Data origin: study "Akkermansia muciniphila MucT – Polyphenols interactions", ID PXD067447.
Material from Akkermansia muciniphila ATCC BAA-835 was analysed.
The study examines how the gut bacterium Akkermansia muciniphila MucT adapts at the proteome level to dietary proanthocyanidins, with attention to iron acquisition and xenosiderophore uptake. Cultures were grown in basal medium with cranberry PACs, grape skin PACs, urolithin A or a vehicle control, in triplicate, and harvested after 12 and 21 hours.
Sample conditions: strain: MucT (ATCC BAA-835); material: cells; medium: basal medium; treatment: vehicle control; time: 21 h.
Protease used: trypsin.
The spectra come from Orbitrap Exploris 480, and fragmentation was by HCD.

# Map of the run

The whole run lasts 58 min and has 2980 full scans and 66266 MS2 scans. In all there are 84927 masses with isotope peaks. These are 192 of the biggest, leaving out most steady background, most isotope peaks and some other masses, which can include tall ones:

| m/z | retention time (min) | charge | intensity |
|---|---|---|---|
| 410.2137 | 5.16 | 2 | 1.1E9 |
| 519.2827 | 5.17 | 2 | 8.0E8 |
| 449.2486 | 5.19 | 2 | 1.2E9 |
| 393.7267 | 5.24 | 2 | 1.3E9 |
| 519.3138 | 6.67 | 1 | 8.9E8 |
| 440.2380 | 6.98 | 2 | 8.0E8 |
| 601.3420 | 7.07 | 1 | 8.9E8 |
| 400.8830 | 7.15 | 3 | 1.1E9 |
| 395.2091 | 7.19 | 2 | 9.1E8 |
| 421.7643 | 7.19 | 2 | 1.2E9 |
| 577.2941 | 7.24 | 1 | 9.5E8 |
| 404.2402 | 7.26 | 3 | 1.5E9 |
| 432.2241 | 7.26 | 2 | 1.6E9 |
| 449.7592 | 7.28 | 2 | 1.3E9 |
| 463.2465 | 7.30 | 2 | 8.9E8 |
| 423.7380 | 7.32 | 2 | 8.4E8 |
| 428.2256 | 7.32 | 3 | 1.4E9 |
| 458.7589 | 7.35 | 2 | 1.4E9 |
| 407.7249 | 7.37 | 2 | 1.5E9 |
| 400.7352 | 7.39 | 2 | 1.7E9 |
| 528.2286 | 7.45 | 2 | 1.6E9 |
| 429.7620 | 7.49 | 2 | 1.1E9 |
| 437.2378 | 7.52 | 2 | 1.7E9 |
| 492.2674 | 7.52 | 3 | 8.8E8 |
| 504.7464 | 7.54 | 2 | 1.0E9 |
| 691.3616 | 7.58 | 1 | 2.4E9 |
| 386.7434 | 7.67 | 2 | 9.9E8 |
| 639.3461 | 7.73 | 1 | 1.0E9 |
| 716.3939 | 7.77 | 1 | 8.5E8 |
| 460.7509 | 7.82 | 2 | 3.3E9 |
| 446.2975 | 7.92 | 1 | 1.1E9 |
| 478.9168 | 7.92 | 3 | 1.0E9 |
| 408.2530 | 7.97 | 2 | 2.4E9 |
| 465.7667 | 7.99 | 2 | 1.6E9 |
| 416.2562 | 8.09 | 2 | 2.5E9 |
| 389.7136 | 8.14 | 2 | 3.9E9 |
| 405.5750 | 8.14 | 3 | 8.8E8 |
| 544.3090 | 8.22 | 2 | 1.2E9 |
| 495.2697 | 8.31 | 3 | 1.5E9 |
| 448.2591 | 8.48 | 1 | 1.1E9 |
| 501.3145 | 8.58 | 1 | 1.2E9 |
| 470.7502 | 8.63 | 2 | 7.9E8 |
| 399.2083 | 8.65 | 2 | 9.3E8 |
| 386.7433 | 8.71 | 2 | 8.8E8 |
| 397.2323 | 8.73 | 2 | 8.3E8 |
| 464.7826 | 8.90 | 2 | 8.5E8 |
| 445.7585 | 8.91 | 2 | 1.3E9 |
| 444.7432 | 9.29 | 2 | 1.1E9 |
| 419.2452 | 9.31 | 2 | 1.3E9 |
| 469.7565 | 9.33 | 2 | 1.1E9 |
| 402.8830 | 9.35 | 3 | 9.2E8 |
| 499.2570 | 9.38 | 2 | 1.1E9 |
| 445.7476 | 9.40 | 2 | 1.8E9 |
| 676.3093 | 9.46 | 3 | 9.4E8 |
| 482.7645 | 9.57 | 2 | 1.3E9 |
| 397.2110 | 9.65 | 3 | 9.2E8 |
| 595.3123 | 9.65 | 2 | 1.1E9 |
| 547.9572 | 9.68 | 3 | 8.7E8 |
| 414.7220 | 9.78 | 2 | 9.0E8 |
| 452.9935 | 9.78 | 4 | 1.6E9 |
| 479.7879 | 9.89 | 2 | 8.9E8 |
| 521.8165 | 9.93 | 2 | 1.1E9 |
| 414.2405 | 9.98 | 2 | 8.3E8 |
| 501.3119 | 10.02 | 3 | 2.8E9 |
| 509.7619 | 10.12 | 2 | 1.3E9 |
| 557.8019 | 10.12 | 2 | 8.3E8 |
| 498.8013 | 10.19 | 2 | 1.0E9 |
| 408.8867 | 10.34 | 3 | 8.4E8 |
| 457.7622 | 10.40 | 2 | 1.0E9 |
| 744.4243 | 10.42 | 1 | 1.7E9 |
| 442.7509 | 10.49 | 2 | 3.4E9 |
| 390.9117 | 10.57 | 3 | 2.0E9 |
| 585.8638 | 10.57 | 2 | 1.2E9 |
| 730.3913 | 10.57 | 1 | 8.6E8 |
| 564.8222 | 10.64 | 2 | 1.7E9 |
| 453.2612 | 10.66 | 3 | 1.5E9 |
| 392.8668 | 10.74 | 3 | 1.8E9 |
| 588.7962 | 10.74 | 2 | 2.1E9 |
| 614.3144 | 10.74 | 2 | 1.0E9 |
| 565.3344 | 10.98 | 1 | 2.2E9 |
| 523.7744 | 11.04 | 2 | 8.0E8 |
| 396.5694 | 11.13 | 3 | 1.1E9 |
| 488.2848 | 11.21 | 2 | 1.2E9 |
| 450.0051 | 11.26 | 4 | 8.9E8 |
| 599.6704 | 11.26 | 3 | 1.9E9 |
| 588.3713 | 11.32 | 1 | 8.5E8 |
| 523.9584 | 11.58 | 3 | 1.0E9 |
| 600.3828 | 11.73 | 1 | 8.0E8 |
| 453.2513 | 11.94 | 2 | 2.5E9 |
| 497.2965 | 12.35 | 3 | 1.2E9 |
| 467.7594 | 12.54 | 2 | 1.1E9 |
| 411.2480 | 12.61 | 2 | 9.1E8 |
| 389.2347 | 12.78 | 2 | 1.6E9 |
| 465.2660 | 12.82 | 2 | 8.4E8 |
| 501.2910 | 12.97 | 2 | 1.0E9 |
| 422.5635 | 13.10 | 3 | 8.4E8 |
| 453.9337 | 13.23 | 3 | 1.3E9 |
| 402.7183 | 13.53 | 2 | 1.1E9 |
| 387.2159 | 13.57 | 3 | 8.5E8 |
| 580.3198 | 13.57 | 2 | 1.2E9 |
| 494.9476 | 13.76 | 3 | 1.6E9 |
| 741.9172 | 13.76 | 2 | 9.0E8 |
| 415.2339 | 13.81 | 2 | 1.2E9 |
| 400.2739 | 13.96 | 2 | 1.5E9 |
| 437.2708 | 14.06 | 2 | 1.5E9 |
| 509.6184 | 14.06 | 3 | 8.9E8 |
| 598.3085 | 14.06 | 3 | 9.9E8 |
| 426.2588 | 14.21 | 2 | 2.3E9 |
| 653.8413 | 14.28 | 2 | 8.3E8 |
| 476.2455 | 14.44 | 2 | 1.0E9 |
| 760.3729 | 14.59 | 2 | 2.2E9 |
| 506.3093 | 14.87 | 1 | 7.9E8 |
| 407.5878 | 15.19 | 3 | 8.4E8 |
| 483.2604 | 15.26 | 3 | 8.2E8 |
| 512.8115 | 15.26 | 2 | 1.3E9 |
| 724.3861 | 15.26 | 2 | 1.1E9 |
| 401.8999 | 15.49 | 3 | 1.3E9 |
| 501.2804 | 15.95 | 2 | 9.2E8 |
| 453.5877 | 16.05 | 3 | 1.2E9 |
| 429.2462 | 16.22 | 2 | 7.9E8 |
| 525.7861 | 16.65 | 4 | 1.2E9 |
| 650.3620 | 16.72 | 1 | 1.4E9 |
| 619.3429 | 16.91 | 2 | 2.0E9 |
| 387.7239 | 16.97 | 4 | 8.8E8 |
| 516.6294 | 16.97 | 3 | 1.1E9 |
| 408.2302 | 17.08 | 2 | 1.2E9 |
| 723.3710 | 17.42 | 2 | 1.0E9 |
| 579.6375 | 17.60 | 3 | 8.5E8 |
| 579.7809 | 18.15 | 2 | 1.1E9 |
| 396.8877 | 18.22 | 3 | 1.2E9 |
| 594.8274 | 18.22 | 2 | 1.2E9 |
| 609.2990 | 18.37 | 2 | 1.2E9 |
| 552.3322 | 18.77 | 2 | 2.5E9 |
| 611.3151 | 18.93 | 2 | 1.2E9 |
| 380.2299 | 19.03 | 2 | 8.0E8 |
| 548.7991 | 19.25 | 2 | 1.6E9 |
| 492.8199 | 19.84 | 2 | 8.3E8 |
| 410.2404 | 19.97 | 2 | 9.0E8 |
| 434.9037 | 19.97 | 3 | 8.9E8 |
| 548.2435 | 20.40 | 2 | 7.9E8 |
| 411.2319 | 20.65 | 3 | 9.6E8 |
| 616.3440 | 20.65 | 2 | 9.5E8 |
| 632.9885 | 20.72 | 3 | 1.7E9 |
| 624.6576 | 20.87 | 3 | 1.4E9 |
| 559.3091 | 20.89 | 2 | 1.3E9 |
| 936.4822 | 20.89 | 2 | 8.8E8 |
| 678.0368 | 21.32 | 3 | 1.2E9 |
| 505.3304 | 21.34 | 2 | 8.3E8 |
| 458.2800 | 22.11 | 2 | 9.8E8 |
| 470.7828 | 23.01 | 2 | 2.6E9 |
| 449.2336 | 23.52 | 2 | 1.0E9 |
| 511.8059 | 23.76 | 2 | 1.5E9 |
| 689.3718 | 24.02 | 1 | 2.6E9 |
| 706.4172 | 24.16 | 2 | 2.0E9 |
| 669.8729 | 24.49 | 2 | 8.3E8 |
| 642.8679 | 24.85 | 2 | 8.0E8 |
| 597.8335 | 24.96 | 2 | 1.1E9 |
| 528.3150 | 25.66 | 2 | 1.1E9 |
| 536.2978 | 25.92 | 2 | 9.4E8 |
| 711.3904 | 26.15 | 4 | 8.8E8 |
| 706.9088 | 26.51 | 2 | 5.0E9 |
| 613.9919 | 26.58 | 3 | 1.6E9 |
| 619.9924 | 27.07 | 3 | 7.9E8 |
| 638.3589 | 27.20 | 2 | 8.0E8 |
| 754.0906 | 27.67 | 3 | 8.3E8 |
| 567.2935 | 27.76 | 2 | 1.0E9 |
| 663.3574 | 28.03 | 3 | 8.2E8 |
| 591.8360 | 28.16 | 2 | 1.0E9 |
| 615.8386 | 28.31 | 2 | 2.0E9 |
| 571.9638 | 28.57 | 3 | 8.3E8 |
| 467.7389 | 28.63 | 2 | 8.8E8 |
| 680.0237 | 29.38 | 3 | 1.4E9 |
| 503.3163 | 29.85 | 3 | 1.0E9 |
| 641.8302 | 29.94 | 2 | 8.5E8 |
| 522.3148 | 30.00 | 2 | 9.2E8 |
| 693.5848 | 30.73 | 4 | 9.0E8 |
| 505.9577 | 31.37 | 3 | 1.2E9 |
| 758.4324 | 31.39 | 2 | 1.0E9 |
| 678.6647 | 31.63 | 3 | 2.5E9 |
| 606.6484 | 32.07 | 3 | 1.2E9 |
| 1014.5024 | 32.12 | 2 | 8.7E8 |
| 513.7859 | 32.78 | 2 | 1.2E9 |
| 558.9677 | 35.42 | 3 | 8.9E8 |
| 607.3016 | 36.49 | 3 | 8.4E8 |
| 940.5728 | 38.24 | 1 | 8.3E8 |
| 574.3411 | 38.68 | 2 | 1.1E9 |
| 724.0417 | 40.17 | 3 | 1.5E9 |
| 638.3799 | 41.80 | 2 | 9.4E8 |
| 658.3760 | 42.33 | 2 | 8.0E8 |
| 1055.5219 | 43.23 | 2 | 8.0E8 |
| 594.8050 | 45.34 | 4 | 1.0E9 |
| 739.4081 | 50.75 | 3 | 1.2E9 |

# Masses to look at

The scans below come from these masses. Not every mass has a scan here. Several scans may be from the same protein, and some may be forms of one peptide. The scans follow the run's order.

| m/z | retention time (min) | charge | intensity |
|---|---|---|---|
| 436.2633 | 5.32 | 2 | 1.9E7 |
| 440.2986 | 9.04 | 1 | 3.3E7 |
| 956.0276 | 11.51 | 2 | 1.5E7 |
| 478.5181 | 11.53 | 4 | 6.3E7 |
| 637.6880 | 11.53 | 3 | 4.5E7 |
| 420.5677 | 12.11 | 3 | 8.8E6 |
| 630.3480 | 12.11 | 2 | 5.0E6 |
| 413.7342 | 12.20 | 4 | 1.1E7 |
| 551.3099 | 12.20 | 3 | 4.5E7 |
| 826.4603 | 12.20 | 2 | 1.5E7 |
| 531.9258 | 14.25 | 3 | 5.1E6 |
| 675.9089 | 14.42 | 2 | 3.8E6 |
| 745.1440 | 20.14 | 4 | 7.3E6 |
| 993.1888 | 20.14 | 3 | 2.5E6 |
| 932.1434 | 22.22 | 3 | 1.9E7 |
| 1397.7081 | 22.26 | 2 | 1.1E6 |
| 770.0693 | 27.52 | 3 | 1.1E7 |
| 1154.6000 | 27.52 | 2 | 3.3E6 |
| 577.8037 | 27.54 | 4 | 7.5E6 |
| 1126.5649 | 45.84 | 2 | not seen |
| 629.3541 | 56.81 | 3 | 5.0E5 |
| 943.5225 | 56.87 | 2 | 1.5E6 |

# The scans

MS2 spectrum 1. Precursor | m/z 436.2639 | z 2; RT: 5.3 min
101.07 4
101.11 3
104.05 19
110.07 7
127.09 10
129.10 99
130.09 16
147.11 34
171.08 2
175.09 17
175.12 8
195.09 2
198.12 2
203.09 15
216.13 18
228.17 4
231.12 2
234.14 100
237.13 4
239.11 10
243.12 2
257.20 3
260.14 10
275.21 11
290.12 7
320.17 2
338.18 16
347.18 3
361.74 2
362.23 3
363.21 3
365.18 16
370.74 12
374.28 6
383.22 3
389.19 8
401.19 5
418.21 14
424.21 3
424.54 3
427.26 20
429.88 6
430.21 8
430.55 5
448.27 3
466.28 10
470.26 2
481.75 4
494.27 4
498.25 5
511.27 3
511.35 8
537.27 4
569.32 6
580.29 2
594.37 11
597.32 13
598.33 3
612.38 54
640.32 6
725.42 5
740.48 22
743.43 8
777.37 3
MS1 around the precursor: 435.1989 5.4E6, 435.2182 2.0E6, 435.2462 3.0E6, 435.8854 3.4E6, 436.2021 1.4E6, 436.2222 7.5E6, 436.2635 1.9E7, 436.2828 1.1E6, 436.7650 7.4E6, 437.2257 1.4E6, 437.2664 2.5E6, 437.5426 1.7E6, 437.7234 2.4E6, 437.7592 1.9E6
Sequence: MKTHVKK [0.98]
From: Large ribosomal subunit protein uL24 (rplX, B2UQM2)
Interpreted peaks: 101.11: immonium K; 104.05: immonium M; 110.07: immonium H; 129.10: y(1)-H2O; 130.09: y(1)-NH3; 147.11: y(1); 243.12: b(2)-NH3; 257.20: y(2)-H2O; 260.14: b(2); 275.21: y(2); 338.18: internal-THV; 361.74: y(6)-H2O^2; 362.23: y(6)-NH3^2; 363.21: b(6)^2; 370.74: y(6)^2; 374.28: y(3); 427.26: prec-H2O^2; 466.28: internal-KTHV; 470.26: a(4); 498.25: b(4); 569.32: a(5); 580.29: b(5)-NH3; 594.37: y(5)-H2O; 597.32: b(5); 612.38: y(5); 725.42: b(6); 740.48: y(6)

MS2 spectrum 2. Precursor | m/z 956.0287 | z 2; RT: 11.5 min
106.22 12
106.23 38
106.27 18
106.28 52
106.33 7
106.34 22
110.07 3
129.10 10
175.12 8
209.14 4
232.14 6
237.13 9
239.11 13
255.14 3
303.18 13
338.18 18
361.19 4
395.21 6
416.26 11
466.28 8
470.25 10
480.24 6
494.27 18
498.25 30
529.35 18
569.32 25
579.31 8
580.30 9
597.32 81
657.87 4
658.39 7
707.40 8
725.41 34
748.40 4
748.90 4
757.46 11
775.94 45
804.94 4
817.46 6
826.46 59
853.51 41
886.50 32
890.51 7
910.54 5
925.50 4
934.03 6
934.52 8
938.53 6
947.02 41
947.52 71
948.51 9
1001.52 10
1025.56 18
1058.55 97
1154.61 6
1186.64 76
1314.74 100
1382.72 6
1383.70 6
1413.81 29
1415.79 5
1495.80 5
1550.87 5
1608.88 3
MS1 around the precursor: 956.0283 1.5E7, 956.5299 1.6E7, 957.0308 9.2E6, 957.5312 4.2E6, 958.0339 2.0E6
Against scan 1, this peptide measures about 1039.53 Da heavier. The peaks in common include scan 1's b(4), b(5) and b(6). Moved by the same mass, divided by the ion's charge: scan 1's y(1) to 1186.64 (y(11) here), y(2) to 1314.74 (y(12) here), y(3) to 1413.81 (y(13) here), y(6)^2 to 890.51 (y(16)^2 here).
Sequence: MKTHVKKGDEVEIIAGR [0.99]
From: Large ribosomal subunit protein uL24 (rplX, B2UQM2)
Interpreted peaks: 110.07: immonium H; 175.12: y(1); 209.14: internal-HV-CO; 232.14: y(2); 237.13: internal-HV; 239.11: internal-TH; 303.18: y(3); 338.18: internal-THV; 361.19: b(3); 416.26: y(4); 466.28: internal-KTHV; 470.25: a(4); 480.24: b(4)-H2O; 498.25: b(4); 529.35: y(5); 569.32: a(5); 579.31: b(5)-H2O; 580.30: b(5)-NH3; 597.32: b(5); 657.87: y(12)^2; 658.39: y(6); 707.40: y(13)^2; 725.41: b(6); 748.40: b(13)^2; 748.90: b(13)^2 13C; 757.46: y(7); 775.94: y(14)^2; 804.94: b(14)^2; 817.46: y(15)-H2O^2; 826.46: y(15)^2; 853.51: b(7); 886.50: y(8); 890.51: y(16)^2; 910.54: b(8); 947.02: prec-H2O^2; 947.52: prec-NH3^2; 1001.52: y(9); 1025.56: b(9); 1058.55: y(10); 1186.64: y(11); 1314.74: y(12); 1382.72: b(12); 1413.81: y(13); 1495.80: b(13); 1550.87: y(14); 1608.88: b(14)

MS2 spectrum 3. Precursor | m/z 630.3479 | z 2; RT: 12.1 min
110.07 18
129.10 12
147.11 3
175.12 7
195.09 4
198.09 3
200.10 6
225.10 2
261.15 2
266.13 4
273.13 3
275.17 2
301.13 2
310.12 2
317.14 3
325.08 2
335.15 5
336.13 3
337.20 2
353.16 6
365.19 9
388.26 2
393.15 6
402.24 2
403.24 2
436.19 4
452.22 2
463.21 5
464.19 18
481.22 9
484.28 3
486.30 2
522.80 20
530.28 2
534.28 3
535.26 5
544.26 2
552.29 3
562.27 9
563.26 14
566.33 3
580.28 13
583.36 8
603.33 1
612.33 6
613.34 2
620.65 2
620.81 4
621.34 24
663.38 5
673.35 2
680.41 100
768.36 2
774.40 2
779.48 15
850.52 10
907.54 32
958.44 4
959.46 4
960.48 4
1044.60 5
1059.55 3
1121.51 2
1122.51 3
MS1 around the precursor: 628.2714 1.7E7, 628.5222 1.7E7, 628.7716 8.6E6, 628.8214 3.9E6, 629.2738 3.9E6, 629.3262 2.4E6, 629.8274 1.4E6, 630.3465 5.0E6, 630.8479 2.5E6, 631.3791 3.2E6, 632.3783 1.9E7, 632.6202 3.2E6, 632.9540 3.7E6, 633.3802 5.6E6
Sequence: QSHGAVPPPTLR [0.99]
From: DNA mismatch repair protein MutL (mutL, B2ULE2)
Interpreted peaks: 110.07: immonium H; 175.12: y(1); 195.09: internal-HG; 198.09: b(2)-H2O; 225.10: internal-SH; 266.13: internal-HGA; 335.15: b(3)-H2O; 336.13: b(3)-NH3; 353.16: b(3); 365.19: internal-HGAV; 393.15: b(4)-NH3; 463.21: b(5)-H2O; 464.19: b(5)-NH3; 481.22: b(5); 486.30: y(4); 522.80: y(10)^2; 534.28: b(11)-H2O^2; 552.29: a(6); 562.27: b(6)-H2O; 563.26: b(6)-NH3; 580.28: b(6); 583.36: y(5); 621.34: prec-H2O^2; 663.38: y(6)-NH3; 680.41: y(6); 774.40: b(8); 779.48: y(7); 850.52: y(8); 907.54: y(9); 1044.60: y(10)

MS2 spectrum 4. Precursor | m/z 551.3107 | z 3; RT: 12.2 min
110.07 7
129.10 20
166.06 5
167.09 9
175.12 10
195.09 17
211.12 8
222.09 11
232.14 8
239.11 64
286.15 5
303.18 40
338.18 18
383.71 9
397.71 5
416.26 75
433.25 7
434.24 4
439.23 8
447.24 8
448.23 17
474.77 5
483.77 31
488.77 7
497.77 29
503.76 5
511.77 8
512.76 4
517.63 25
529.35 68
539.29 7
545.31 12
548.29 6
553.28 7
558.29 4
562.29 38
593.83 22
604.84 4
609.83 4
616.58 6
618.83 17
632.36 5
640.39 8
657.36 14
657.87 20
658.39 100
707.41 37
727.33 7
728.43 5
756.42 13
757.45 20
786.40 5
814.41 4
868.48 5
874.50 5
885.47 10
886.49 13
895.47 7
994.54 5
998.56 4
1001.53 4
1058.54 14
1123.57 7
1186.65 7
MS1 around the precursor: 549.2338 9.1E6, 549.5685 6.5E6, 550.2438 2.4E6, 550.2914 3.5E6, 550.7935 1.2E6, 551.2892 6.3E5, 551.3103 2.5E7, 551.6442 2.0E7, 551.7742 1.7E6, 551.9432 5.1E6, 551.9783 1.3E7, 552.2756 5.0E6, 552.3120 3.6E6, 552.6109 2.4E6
Against scan 2, the neutral mass is about 259.13 Da lighter. Recurring here: that scan's y(6), y(7), y(8), y(9), y(10), y(11), y(12)^2 and y(13)^2. Shifted by that mass, divided by the ion's charge: scan 2's b(4) to 239.11 (b(2) here), b(5) to 338.18 (b(3) here), b(12) to 1123.57 (b(10) here), b(13)^2 to 618.83 (b(11)^2 here).
Sequence: THVKKGDEVEIIAGR [0.99]
From: Large ribosomal subunit protein uL24 (rplX, B2UQM2)
Interpreted peaks: 110.07: immonium H; 175.12: y(1); 211.12: a(2); 232.14: y(2); 239.11: b(2); 286.15: y(3)-NH3; 303.18: y(3); 338.18: b(3); 383.71: b(7)^2; 416.26: y(4); 439.23: b(8)-H2O^2; 448.23: b(8)^2; 488.77: b(9)-H2O^2; 497.77: b(9)^2; 517.63: y(14)^3; 529.35: y(5); 545.31: prec-H2O^3; 553.28: b(10)-H2O^2; 562.29: b(10)^2; 593.83: y(11)^2; 609.83: b(11)-H2O^2; 618.83: b(11)^2; 657.87: y(12)^2; 658.39: y(6); 707.41: y(13)^2; 757.45: y(7); 868.48: y(8)-H2O; 886.49: y(8); 895.47: b(8); 1001.53: y(9); 1058.54: y(10); 1123.57: b(10); 1186.65: y(11)

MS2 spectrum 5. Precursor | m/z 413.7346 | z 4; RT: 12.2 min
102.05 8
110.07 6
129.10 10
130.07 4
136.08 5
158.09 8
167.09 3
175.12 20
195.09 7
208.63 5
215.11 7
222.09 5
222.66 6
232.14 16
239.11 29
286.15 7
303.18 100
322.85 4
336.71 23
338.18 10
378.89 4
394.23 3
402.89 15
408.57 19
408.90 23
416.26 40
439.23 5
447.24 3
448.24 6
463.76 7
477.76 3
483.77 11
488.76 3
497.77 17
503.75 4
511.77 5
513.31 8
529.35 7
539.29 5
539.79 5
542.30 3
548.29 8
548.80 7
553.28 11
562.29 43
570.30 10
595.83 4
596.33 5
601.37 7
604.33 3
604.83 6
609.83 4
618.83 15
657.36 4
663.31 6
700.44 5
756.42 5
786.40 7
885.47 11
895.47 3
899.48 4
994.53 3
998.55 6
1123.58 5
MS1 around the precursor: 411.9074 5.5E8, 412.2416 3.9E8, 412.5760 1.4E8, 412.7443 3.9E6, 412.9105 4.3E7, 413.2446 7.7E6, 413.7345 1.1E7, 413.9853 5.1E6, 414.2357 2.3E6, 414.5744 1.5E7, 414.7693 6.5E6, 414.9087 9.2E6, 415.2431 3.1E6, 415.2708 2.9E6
The same neutral mass as scan 4, in a different charge state and at about the same time. Shared peaks include that scan's b(9)^2, b(10), b(10)^2, b(11)^2, y(1), y(2), y(3) and y(4).
Sequence: THVKKGDEVEIIAGR [0.99]
From: Large ribosomal subunit protein uL24 (rplX, B2UQM2)
Interpreted peaks: 102.05: immonium E; 110.07: immonium H; 158.09: y(1)-NH3; 175.12: y(1); 208.63: y(4)^2; 215.11: y(2)-NH3; 232.14: y(2); 239.11: b(2); 286.15: y(3)-NH3; 303.18: y(3); 338.18: b(3); 416.26: y(4); 439.23: b(8)-H2O^2; 448.24: b(8)^2; 488.76: b(9)-H2O^2; 497.77: b(9)^2; 553.28: b(10)-H2O^2; 562.29: b(10)^2; 609.83: b(11)-H2O^2; 618.83: b(11)^2; 895.47: b(8); 994.53: b(9); 1123.58: b(10)

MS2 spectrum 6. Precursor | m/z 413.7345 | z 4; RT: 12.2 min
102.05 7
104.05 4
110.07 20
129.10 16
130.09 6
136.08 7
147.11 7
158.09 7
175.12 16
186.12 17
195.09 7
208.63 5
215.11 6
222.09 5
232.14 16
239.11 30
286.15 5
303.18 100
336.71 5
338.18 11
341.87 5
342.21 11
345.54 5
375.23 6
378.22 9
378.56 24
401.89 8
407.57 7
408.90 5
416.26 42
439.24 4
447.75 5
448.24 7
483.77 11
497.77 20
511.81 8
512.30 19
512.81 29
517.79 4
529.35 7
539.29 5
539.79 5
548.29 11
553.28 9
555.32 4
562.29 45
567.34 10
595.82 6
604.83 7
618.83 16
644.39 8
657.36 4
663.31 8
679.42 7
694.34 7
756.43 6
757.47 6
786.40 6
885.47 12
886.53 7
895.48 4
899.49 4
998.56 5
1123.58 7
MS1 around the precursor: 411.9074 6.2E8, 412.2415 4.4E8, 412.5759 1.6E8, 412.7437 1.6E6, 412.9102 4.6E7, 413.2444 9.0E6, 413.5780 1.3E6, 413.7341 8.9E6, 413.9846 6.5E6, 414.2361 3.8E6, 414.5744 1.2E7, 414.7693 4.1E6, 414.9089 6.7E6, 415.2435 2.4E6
The same precursor as scan 5 and at about the same time. Recurring here: that scan's b(10), b(10)^2, b(11)^2, y(1), y(2), y(3), y(4) and y(4)^2.
Sequence: THVKKGDEVEIIAGR [0.99]
From: Large ribosomal subunit protein uL24 (rplX, B2UQM2)
Interpreted peaks: 102.05: immonium E; 110.07: immonium H; 158.09: y(1)-NH3; 175.12: y(1); 186.12: internal-KG; 208.63: y(4)^2; 215.11: y(2)-NH3; 232.14: y(2); 239.11: b(2); 286.15: y(3)-NH3; 303.18: y(3); 338.18: b(3); 416.26: y(4); 497.77: b(9)^2; 529.35: y(5); 553.28: b(10)-H2O^2; 562.29: b(10)^2; 618.83: b(11)^2; 1123.58: b(10)

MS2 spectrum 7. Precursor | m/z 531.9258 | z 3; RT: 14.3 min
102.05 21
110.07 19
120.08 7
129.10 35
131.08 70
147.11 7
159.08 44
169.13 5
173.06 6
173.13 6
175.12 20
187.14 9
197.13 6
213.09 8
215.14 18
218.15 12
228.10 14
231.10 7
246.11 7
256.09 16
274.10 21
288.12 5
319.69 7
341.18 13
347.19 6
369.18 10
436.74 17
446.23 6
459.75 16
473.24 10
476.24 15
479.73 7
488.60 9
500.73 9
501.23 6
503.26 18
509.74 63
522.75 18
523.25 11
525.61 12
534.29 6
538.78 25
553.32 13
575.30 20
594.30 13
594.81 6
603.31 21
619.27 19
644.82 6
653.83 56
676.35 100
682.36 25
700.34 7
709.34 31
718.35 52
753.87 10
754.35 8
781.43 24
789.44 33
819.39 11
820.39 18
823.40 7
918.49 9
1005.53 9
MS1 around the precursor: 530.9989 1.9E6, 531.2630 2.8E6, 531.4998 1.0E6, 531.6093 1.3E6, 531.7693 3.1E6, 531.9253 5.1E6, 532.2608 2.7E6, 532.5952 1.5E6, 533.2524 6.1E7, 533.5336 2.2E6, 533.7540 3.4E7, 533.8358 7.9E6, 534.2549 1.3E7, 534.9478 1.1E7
Sequence: SAETEASHVEHQIR [0.85] or SAETEASHVEHQLR [0.10]
These differ only by I and L, which have the same mass.
From: DNA mismatch repair protein MutL (mutL, B2ULE2)
Interpreted peaks (best match): 102.05: immonium E; 110.07: immonium H; 131.08: a(2); 159.08: b(2); 175.12: y(1); 213.09: internal-ET-H2O; 231.10: internal-ET; 288.12: b(3); 459.75: y(7)^2; 503.26: y(8)^2; 538.78: y(9)^2; 553.32: y(4); 594.30: y(10)-H2O^2; 603.31: y(10)^2; 644.82: y(11)-H2O^2; 653.83: y(11)^2; 682.36: y(5); 709.34: y(12)-H2O^2; 718.35: y(12)^2; 753.87: y(13)^2; 781.43: y(6); 918.49: y(7); 1005.53: y(8)
Probably mixed in: DGTITVEEAK [z=2] - 147.11: y(1); 173.06: b(2); 218.15: y(2); 274.10: b(3); 347.19: y(3); 476.24: y(4); 575.30: y(5); 676.35: y(6); 789.44: y(7)

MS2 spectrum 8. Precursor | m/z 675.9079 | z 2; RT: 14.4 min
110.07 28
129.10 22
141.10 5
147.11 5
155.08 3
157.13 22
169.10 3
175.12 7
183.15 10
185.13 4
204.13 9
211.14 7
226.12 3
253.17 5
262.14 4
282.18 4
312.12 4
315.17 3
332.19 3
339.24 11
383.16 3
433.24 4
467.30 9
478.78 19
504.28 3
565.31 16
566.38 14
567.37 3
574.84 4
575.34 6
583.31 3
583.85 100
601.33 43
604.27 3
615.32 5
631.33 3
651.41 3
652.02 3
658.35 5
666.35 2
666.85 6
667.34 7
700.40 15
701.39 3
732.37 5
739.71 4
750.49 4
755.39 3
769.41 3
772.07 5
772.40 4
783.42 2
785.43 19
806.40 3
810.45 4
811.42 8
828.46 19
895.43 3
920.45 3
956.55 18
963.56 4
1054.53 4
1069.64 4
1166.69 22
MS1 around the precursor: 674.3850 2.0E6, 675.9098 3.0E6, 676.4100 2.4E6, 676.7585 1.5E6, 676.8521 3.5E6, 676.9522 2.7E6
Sequence: AIPLKQVPATQGK [0.99]
From: DNA mismatch repair protein MutL (mutL, B2ULE2)
Interpreted peaks: 129.10: y(1)-H2O; 141.10: internal-PA-CO; 147.11: y(1); 157.13: a(2); 169.10: internal-PA; 183.15: internal-IP-CO; 185.13: b(2); 204.13: y(2); 211.14: internal-IP; 282.18: b(3); 315.17: y(3)-NH3; 332.19: y(3); 339.24: internal-PLK; 433.24: y(4); 467.30: internal-PLKQ; 478.78: y(9)^2; 504.28: y(5); 574.84: y(11)-H2O^2; 575.34: y(11)-NH3^2; 583.85: y(11)^2; 601.33: y(6); 700.40: y(7); 750.49: b(7); 810.45: y(8)-H2O; 811.42: y(8)-NH3; 828.46: y(8); 956.55: y(9); 1069.64: y(10); 1166.69: y(11)

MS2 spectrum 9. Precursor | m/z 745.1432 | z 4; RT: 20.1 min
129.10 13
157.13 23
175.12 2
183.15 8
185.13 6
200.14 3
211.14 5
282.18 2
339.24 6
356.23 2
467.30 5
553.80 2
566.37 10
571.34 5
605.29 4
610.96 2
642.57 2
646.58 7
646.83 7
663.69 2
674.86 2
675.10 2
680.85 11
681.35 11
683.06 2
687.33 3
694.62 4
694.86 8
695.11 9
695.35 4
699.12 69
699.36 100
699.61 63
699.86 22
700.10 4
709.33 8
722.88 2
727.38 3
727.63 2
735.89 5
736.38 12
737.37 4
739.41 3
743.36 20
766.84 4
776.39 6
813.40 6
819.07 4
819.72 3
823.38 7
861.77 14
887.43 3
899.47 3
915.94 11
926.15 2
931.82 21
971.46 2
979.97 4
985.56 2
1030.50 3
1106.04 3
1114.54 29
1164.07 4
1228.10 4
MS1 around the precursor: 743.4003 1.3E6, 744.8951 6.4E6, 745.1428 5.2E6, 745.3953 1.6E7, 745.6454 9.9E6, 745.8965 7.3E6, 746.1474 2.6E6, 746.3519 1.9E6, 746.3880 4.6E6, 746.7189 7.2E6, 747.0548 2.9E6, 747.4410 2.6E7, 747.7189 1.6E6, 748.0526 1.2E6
Sequence: AIPLKQVPATQGKLDFHRQEDEETAR [0.99]
From: DNA mismatch repair protein MutL (mutL, B2ULE2)
Interpreted peaks: 157.13: a(2); 175.12: y(1); 185.13: b(2); 282.18: b(3); 339.24: internal-PLK; 356.23: internal-KQV; 467.30: internal-PLKQ; 566.37: internal-PLKQV; 605.29: y(5); 610.96: y(15)^3; 687.33: y(17)^3; 699.12: y(24)^4; 699.36: y(24)^4 13C; 699.61: y(24)^4 13C2; 699.86: y(24)^4 13C3; 709.33: y(11)^2; 727.38: y(25)^4; 727.63: y(25)^4 13C; 743.36: y(19)^3; 766.84: y(12)^2; 776.39: y(20)^3; 819.07: y(21)^3; 823.38: y(13)^2; 861.77: y(22)^3; 887.43: y(14)^2; 899.47: y(23)^3; 915.94: y(15)^2; 931.82: y(24)^3; 971.46: y(16)-NH3^2; 979.97: y(16)^2; 1030.50: y(17)^2; 1106.04: y(19)-NH3^2; 1114.54: y(19)^2; 1164.07: y(20)^2; 1228.10: y(21)^2

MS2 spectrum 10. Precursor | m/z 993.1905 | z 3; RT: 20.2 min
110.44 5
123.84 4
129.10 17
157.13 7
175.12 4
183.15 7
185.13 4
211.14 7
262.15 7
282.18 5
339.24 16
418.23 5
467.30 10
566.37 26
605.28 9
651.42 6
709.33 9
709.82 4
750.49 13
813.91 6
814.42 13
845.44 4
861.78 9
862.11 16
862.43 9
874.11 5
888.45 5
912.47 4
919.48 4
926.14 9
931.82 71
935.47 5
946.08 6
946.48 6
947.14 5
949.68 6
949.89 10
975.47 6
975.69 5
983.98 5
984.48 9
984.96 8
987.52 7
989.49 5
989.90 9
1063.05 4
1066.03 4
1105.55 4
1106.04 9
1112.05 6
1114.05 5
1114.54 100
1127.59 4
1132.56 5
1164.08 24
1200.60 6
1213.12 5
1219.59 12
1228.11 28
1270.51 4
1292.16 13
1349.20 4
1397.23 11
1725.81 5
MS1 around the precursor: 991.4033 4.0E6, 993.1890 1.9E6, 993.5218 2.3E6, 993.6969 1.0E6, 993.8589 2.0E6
Same neutral mass as scan 9, at another charge and at about the same time. Recurring here: scan 9's b(3), y(1), y(5), y(11)^2, y(19)^2, y(20)^2, y(21)^2 and y(24)^3.
Sequence: AIPLKQVPATQGKLDFHRQEDEETAR [0.90]
From: DNA mismatch repair protein MutL (mutL, B2ULE2)
Interpreted peaks: 157.13: a(2); 175.12: y(1); 183.15: internal-IP-CO; 185.13: b(2); 211.14: internal-IP; 282.18: b(3); 339.24: internal-PLK; 467.30: internal-PLKQ; 566.37: internal-PLKQV; 605.28: y(5); 651.42: b(6); 709.33: y(11)^2; 750.49: b(7); 931.82: y(24)^3; 987.52: prec-NH3^3; 1066.03: y(18)^2; 1106.04: y(19)-NH3^2; 1114.54: y(19)^2; 1164.08: y(20)^2; 1219.59: y(21)-NH3^2; 1228.11: y(21)^2; 1292.16: y(22)^2; 1397.23: y(24)^2

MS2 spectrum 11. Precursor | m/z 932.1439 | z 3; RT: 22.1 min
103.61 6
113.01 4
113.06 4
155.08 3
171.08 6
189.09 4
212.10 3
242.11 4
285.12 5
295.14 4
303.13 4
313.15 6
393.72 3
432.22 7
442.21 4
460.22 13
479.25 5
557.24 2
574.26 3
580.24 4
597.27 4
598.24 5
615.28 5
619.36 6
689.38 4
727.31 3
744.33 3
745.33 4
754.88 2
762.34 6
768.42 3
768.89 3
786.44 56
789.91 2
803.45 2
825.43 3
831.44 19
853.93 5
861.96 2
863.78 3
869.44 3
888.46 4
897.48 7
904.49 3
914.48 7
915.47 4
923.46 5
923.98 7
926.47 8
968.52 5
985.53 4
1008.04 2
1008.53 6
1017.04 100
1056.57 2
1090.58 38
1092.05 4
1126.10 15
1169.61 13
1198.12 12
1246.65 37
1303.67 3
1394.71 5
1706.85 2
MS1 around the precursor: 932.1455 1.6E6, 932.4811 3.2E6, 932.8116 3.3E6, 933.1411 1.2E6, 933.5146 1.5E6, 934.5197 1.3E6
Sequence: STNPGSAFPAAARPAPASSAAQPPLSSSAK [0.99]
From: DNA mismatch repair protein MutL (mutL, B2ULE2)
Interpreted peaks: 155.08: internal-PG; 171.08: b(2)-H2O; 189.09: b(2); 212.10: internal-NP; 242.11: internal-PGS; 285.12: b(3)-H2O; 295.14: internal-TNP-H2O; 303.13: b(3); 313.15: internal-TNP; 393.72: y(8)^2; 460.22: internal-PGSAF; 479.25: y(5); 597.27: b(7)-H2O; 598.24: b(7)-NH3; 615.28: b(7); 689.38: y(7); 744.33: b(8)-H2O; 745.33: b(8)-NH3; 762.34: b(8); 768.42: y(8)-H2O; 786.44: y(8); 831.44: y(27)^3; 861.96: y(18)^2; 888.46: y(19)-H2O^2; 897.48: y(19)^2; 914.48: y(9); 923.98: y(20)-H2O^2; 926.47: prec-NH3^3; 968.52: y(21)^2; 985.53: y(10); 1008.04: y(22)-H2O^2; 1008.53: y(22)-NH3^2; 1017.04: y(22)^2; 1056.57: y(11); 1090.58: y(23)^2; 1126.10: y(24)^2; 1169.61: y(25)^2; 1198.12: y(26)^2; 1246.65: y(27)^2; 1303.67: y(28)^2

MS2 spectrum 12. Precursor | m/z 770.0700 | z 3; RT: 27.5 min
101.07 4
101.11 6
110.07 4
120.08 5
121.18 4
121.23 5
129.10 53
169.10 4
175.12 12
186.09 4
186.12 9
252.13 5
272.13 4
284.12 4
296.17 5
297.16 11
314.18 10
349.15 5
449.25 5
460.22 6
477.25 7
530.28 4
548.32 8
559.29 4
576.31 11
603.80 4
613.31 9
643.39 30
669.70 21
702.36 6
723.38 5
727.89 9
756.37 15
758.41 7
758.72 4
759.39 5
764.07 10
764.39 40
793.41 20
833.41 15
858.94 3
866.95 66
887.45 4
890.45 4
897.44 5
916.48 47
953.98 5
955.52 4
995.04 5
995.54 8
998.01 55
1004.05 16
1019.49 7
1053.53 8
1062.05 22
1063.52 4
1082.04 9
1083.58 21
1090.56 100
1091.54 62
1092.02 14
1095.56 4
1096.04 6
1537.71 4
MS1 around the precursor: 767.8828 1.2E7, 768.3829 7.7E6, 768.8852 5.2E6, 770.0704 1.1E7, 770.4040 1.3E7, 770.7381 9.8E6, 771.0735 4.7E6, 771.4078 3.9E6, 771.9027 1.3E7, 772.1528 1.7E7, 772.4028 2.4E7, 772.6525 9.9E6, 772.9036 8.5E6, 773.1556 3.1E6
Sequence: KGQYVFMNTRPVEDQLINR [0.99]
From: DNA mismatch repair protein MutL (mutL, B2ULE2)
Interpreted peaks: 101.07: immonium Q; 101.11: a(1); 120.08: immonium F; 169.10: b(2)-NH3; 175.12: y(1); 186.09: internal-GQ; 186.12: b(2); 272.13: y(2)-NH3; 296.17: b(3)-H2O; 297.16: b(3)-NH3; 314.18: b(3); 449.25: a(4); 460.22: b(4)-NH3; 477.25: b(4); 548.32: a(5); 559.29: b(5)-NH3; 576.31: b(5); 613.31: b(10)^2; 643.39: y(5); 723.38: b(6); 727.89: y(12)^2; 758.41: y(6); 764.07: prec-H2O^3; 764.39: prec-NH3^3; 793.41: y(13)^2; 833.41: b(14)^2; 866.95: y(14)^2; 887.45: y(7); 897.44: b(15)^2; 916.48: y(15)^2; 953.98: b(16)^2; 998.01: y(16)^2; 1053.53: y(17)-NH3^2; 1062.05: y(17)^2; 1082.04: y(18)-NH3^2; 1083.58: y(9); 1090.56: y(18)^2

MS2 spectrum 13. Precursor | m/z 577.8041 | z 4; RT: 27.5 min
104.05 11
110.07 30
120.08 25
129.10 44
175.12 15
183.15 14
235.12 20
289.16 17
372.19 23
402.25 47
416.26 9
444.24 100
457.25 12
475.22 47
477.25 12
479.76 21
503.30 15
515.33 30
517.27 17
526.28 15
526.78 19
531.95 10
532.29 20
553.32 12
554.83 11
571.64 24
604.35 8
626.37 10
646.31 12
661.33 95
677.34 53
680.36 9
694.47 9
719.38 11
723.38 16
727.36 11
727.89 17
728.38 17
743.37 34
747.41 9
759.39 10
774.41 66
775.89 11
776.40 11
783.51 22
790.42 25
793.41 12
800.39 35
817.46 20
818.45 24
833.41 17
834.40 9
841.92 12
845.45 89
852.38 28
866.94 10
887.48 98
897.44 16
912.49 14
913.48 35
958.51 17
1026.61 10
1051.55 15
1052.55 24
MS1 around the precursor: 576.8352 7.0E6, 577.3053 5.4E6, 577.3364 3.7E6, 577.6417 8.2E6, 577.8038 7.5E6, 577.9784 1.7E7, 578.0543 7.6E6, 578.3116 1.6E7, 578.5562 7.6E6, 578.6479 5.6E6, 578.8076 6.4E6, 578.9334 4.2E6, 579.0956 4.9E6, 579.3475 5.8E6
The same neutral mass as scan 12, at another charge and at about the same time. Shared peaks include scan 12's b(4), b(6), b(14)^2, b(15)^2, y(1), y(12)^2, y(13)^2 and y(14)^2.
Sequence: KGQYVFMNTRPVEDQLINR [0.99]
From: DNA mismatch repair protein MutL (mutL, B2ULE2)
Interpreted peaks: 104.05: immonium M; 120.08: immonium F; 175.12: y(1); 289.16: y(2); 402.25: y(3); 477.25: b(4); 515.33: y(4); 626.37: y(5)-NH3; 719.38: y(12)-NH3^2; 723.38: b(6); 727.36: y(18)^3; 727.89: y(12)^2; 775.89: b(13)^2; 776.40: b(13)^2 13C; 793.41: y(13)^2; 833.41: b(14)^2; 866.94: y(14)^2; 897.44: b(15)^2
Probably mixed in: DVKFVSAAIGPEAEAAR [z=3] - 646.31: y(6); 743.37: y(7); 747.41: b(7); 800.39: y(8)

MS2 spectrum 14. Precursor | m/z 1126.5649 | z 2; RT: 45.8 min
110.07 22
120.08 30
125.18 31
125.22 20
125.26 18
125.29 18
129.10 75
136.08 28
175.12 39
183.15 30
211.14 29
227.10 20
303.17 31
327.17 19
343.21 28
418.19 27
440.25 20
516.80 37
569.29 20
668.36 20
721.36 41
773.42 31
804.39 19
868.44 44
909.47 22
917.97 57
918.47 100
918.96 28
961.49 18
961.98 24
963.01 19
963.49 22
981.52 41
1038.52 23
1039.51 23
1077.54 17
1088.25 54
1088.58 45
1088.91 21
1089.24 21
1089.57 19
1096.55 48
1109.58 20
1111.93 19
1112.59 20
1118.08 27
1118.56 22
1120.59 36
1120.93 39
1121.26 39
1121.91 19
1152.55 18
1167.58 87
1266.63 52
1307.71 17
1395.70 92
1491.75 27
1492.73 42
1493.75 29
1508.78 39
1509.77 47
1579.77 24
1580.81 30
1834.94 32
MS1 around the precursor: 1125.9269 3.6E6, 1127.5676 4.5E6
Sequence: SSGVSPGTAIEVADLFYNTPAR [0.99]
From: DNA mismatch repair protein MutL (mutL, B2ULE2)
Interpreted peaks: 120.08: immonium F; 136.08: immonium Y; 175.12: y(1); 327.17: internal-PGTA; 343.21: y(3); 418.19: b(5); 440.25: internal-PGTAI; 569.29: internal-PGTAIE; 721.36: y(6); 868.44: y(7); 909.47: y(17)-NH3^2; 917.97: y(17)^2; 918.47: y(17)^2 13C; 961.49: y(18)^2; 961.98: y(18)^2 13C; 963.49: y(8)-H2O; 981.52: y(8); 1096.55: y(9); 1167.58: y(10); 1266.63: y(11); 1395.70: y(12); 1491.75: y(13)-NH3; 1508.78: y(13); 1834.94: y(17)

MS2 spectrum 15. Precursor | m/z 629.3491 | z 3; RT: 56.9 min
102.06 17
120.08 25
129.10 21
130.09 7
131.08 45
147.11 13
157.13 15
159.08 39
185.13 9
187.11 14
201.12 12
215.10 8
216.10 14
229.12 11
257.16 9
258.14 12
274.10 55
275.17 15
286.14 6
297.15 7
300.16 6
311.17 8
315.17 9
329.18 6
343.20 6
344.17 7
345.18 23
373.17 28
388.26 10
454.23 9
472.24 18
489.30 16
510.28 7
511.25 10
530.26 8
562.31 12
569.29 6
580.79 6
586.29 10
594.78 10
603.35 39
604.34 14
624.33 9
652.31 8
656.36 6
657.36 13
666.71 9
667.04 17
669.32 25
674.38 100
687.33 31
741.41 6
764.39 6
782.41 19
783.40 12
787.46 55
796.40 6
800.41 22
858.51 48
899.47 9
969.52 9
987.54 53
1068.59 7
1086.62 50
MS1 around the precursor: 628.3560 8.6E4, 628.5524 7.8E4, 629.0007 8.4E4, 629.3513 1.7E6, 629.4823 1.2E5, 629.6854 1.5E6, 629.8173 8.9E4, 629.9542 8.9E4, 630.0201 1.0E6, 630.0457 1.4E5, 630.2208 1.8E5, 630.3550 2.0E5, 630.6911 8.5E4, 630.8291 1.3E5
Sequence: SADVVNTIVEAIANTLQK [0.99]
From: DNA mismatch repair protein MutL (mutL, B2ULE2)
Interpreted peaks: 102.06: immonium E; 129.10: y(1)-H2O; 130.09: y(1)-NH3; 131.08: a(2); 147.11: y(1); 157.13: internal-AI-CO; 159.08: b(2); 185.13: internal-AI; 187.11: internal-DV-CO; 201.12: internal-VE-CO; 215.10: internal-DV; 216.10: internal-NT; 229.12: internal-VE; 257.16: y(2)-H2O; 258.14: y(2)-NH3; 274.10: b(3); 275.17: y(2); 297.15: internal-VNT-H2O; 300.16: internal-VEA; 315.17: internal-VNT; 329.18: y(6)-NH3^2; 343.20: internal-TLQ; 345.18: a(4); 373.17: b(4); 388.26: y(3); 454.23: b(5)-H2O; 472.24: b(5); 489.30: y(4); 603.35: y(5); 657.36: y(6)-NH3; 669.32: b(7)-H2O; 674.38: y(6); 687.33: b(7); 782.41: b(8)-H2O; 783.40: b(8)-NH3; 787.46: y(7); 800.41: b(8); 858.51: y(8); 987.54: y(9); 1086.62: y(10)

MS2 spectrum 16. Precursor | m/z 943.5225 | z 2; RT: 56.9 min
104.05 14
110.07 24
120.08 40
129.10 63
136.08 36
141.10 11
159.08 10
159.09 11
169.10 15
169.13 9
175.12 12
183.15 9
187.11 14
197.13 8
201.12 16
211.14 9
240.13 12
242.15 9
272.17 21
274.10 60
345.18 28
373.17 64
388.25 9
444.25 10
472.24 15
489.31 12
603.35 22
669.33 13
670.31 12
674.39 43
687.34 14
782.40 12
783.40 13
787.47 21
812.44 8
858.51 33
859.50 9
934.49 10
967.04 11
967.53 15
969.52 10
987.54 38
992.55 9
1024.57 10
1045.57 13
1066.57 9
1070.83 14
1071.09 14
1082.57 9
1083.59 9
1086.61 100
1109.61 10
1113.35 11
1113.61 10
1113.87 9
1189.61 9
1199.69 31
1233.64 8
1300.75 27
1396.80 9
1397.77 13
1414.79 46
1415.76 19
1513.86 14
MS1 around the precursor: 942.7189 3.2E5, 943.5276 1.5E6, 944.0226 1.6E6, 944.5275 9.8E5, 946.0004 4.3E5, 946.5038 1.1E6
The same neutral mass as scan 15, at another charge and at about the same time. The peaks in common include that scan's y(3), y(4), y(5), y(6), y(7), y(8), y(9) and y(10).
Sequence: SADVVNTIVEAIANTLQK [0.90]
From: DNA mismatch repair protein MutL (mutL, B2ULE2)
Interpreted peaks: 129.10: y(1)-H2O; 159.08: b(2); 242.15: internal-LQ; 274.10: b(3); 345.18: a(4); 373.17: b(4); 388.25: y(3); 444.25: a(5); 472.24: b(5); 489.31: y(4); 603.35: y(5); 669.33: b(7)-H2O; 670.31: b(7)-NH3; 674.39: y(6); 687.34: b(7); 782.40: b(8)-H2O; 783.40: b(8)-NH3; 787.47: y(7); 858.51: y(8); 987.54: y(9); 1086.61: y(10); 1199.69: y(11); 1300.75: y(12); 1396.80: y(13)-H2O; 1397.77: y(13)-NH3; 1414.79: y(13); 1513.86: y(14)

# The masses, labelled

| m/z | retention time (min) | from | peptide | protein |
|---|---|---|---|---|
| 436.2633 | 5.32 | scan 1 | MKTHVKK | rplX |
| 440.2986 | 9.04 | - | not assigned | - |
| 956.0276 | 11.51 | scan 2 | MKTHVKKGDEVEIIAGR | rplX |
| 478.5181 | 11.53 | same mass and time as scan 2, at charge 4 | MKTHVKKGDEVEIIAGR | rplX |
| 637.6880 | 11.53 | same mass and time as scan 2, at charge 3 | MKTHVKKGDEVEIIAGR | rplX |
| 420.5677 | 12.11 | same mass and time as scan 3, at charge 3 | QSHGAVPPPTLR | mutL |
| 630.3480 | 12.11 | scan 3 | QSHGAVPPPTLR | mutL |
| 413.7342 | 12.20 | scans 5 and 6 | THVKKGDEVEIIAGR | rplX |
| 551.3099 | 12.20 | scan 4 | THVKKGDEVEIIAGR | rplX |
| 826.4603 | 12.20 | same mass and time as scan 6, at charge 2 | THVKKGDEVEIIAGR | rplX |
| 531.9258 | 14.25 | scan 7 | SAETEASHVEHQIR | mutL |
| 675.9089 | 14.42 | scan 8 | AIPLKQVPATQGK | mutL |
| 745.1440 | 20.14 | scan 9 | AIPLKQVPATQGKLDFHRQEDEETAR | mutL |
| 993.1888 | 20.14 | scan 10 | AIPLKQVPATQGKLDFHRQEDEETAR | mutL |
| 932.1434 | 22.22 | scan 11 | STNPGSAFPAAARPAPASSAAQPPLSSSAK | mutL |
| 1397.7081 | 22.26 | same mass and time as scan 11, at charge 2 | STNPGSAFPAAARPAPASSAAQPPLSSSAK | mutL |
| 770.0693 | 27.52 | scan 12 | KGQYVFMNTRPVEDQLINR | mutL |
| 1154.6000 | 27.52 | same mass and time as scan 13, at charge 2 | KGQYVFMNTRPVEDQLINR | mutL |
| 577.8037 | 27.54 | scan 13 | KGQYVFMNTRPVEDQLINR | mutL |
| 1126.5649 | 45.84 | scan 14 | SSGVSPGTAIEVADLFYNTPAR | mutL |
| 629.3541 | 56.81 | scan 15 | SADVVNTIVEAIANTLQK | mutL |
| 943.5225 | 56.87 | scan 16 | SADVVNTIVEAIANTLQK | mutL |

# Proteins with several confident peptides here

- Scans 1, 2, 4, 5 and 6: 3 peptides of Large ribosomal subunit protein uL24 (rplX, B2UQM2). These scans cover residues 1-17 of its 75 residues.
- Scans 3, 7, 8, 9, 10, 11, 12, 13, 14, 15 and 16: 8 peptides of DNA mismatch repair protein MutL (mutL, B2ULE2). These scans cover residues 136-157, 163-176, 249-267, 311-328 and 363-430 of its 633 residues.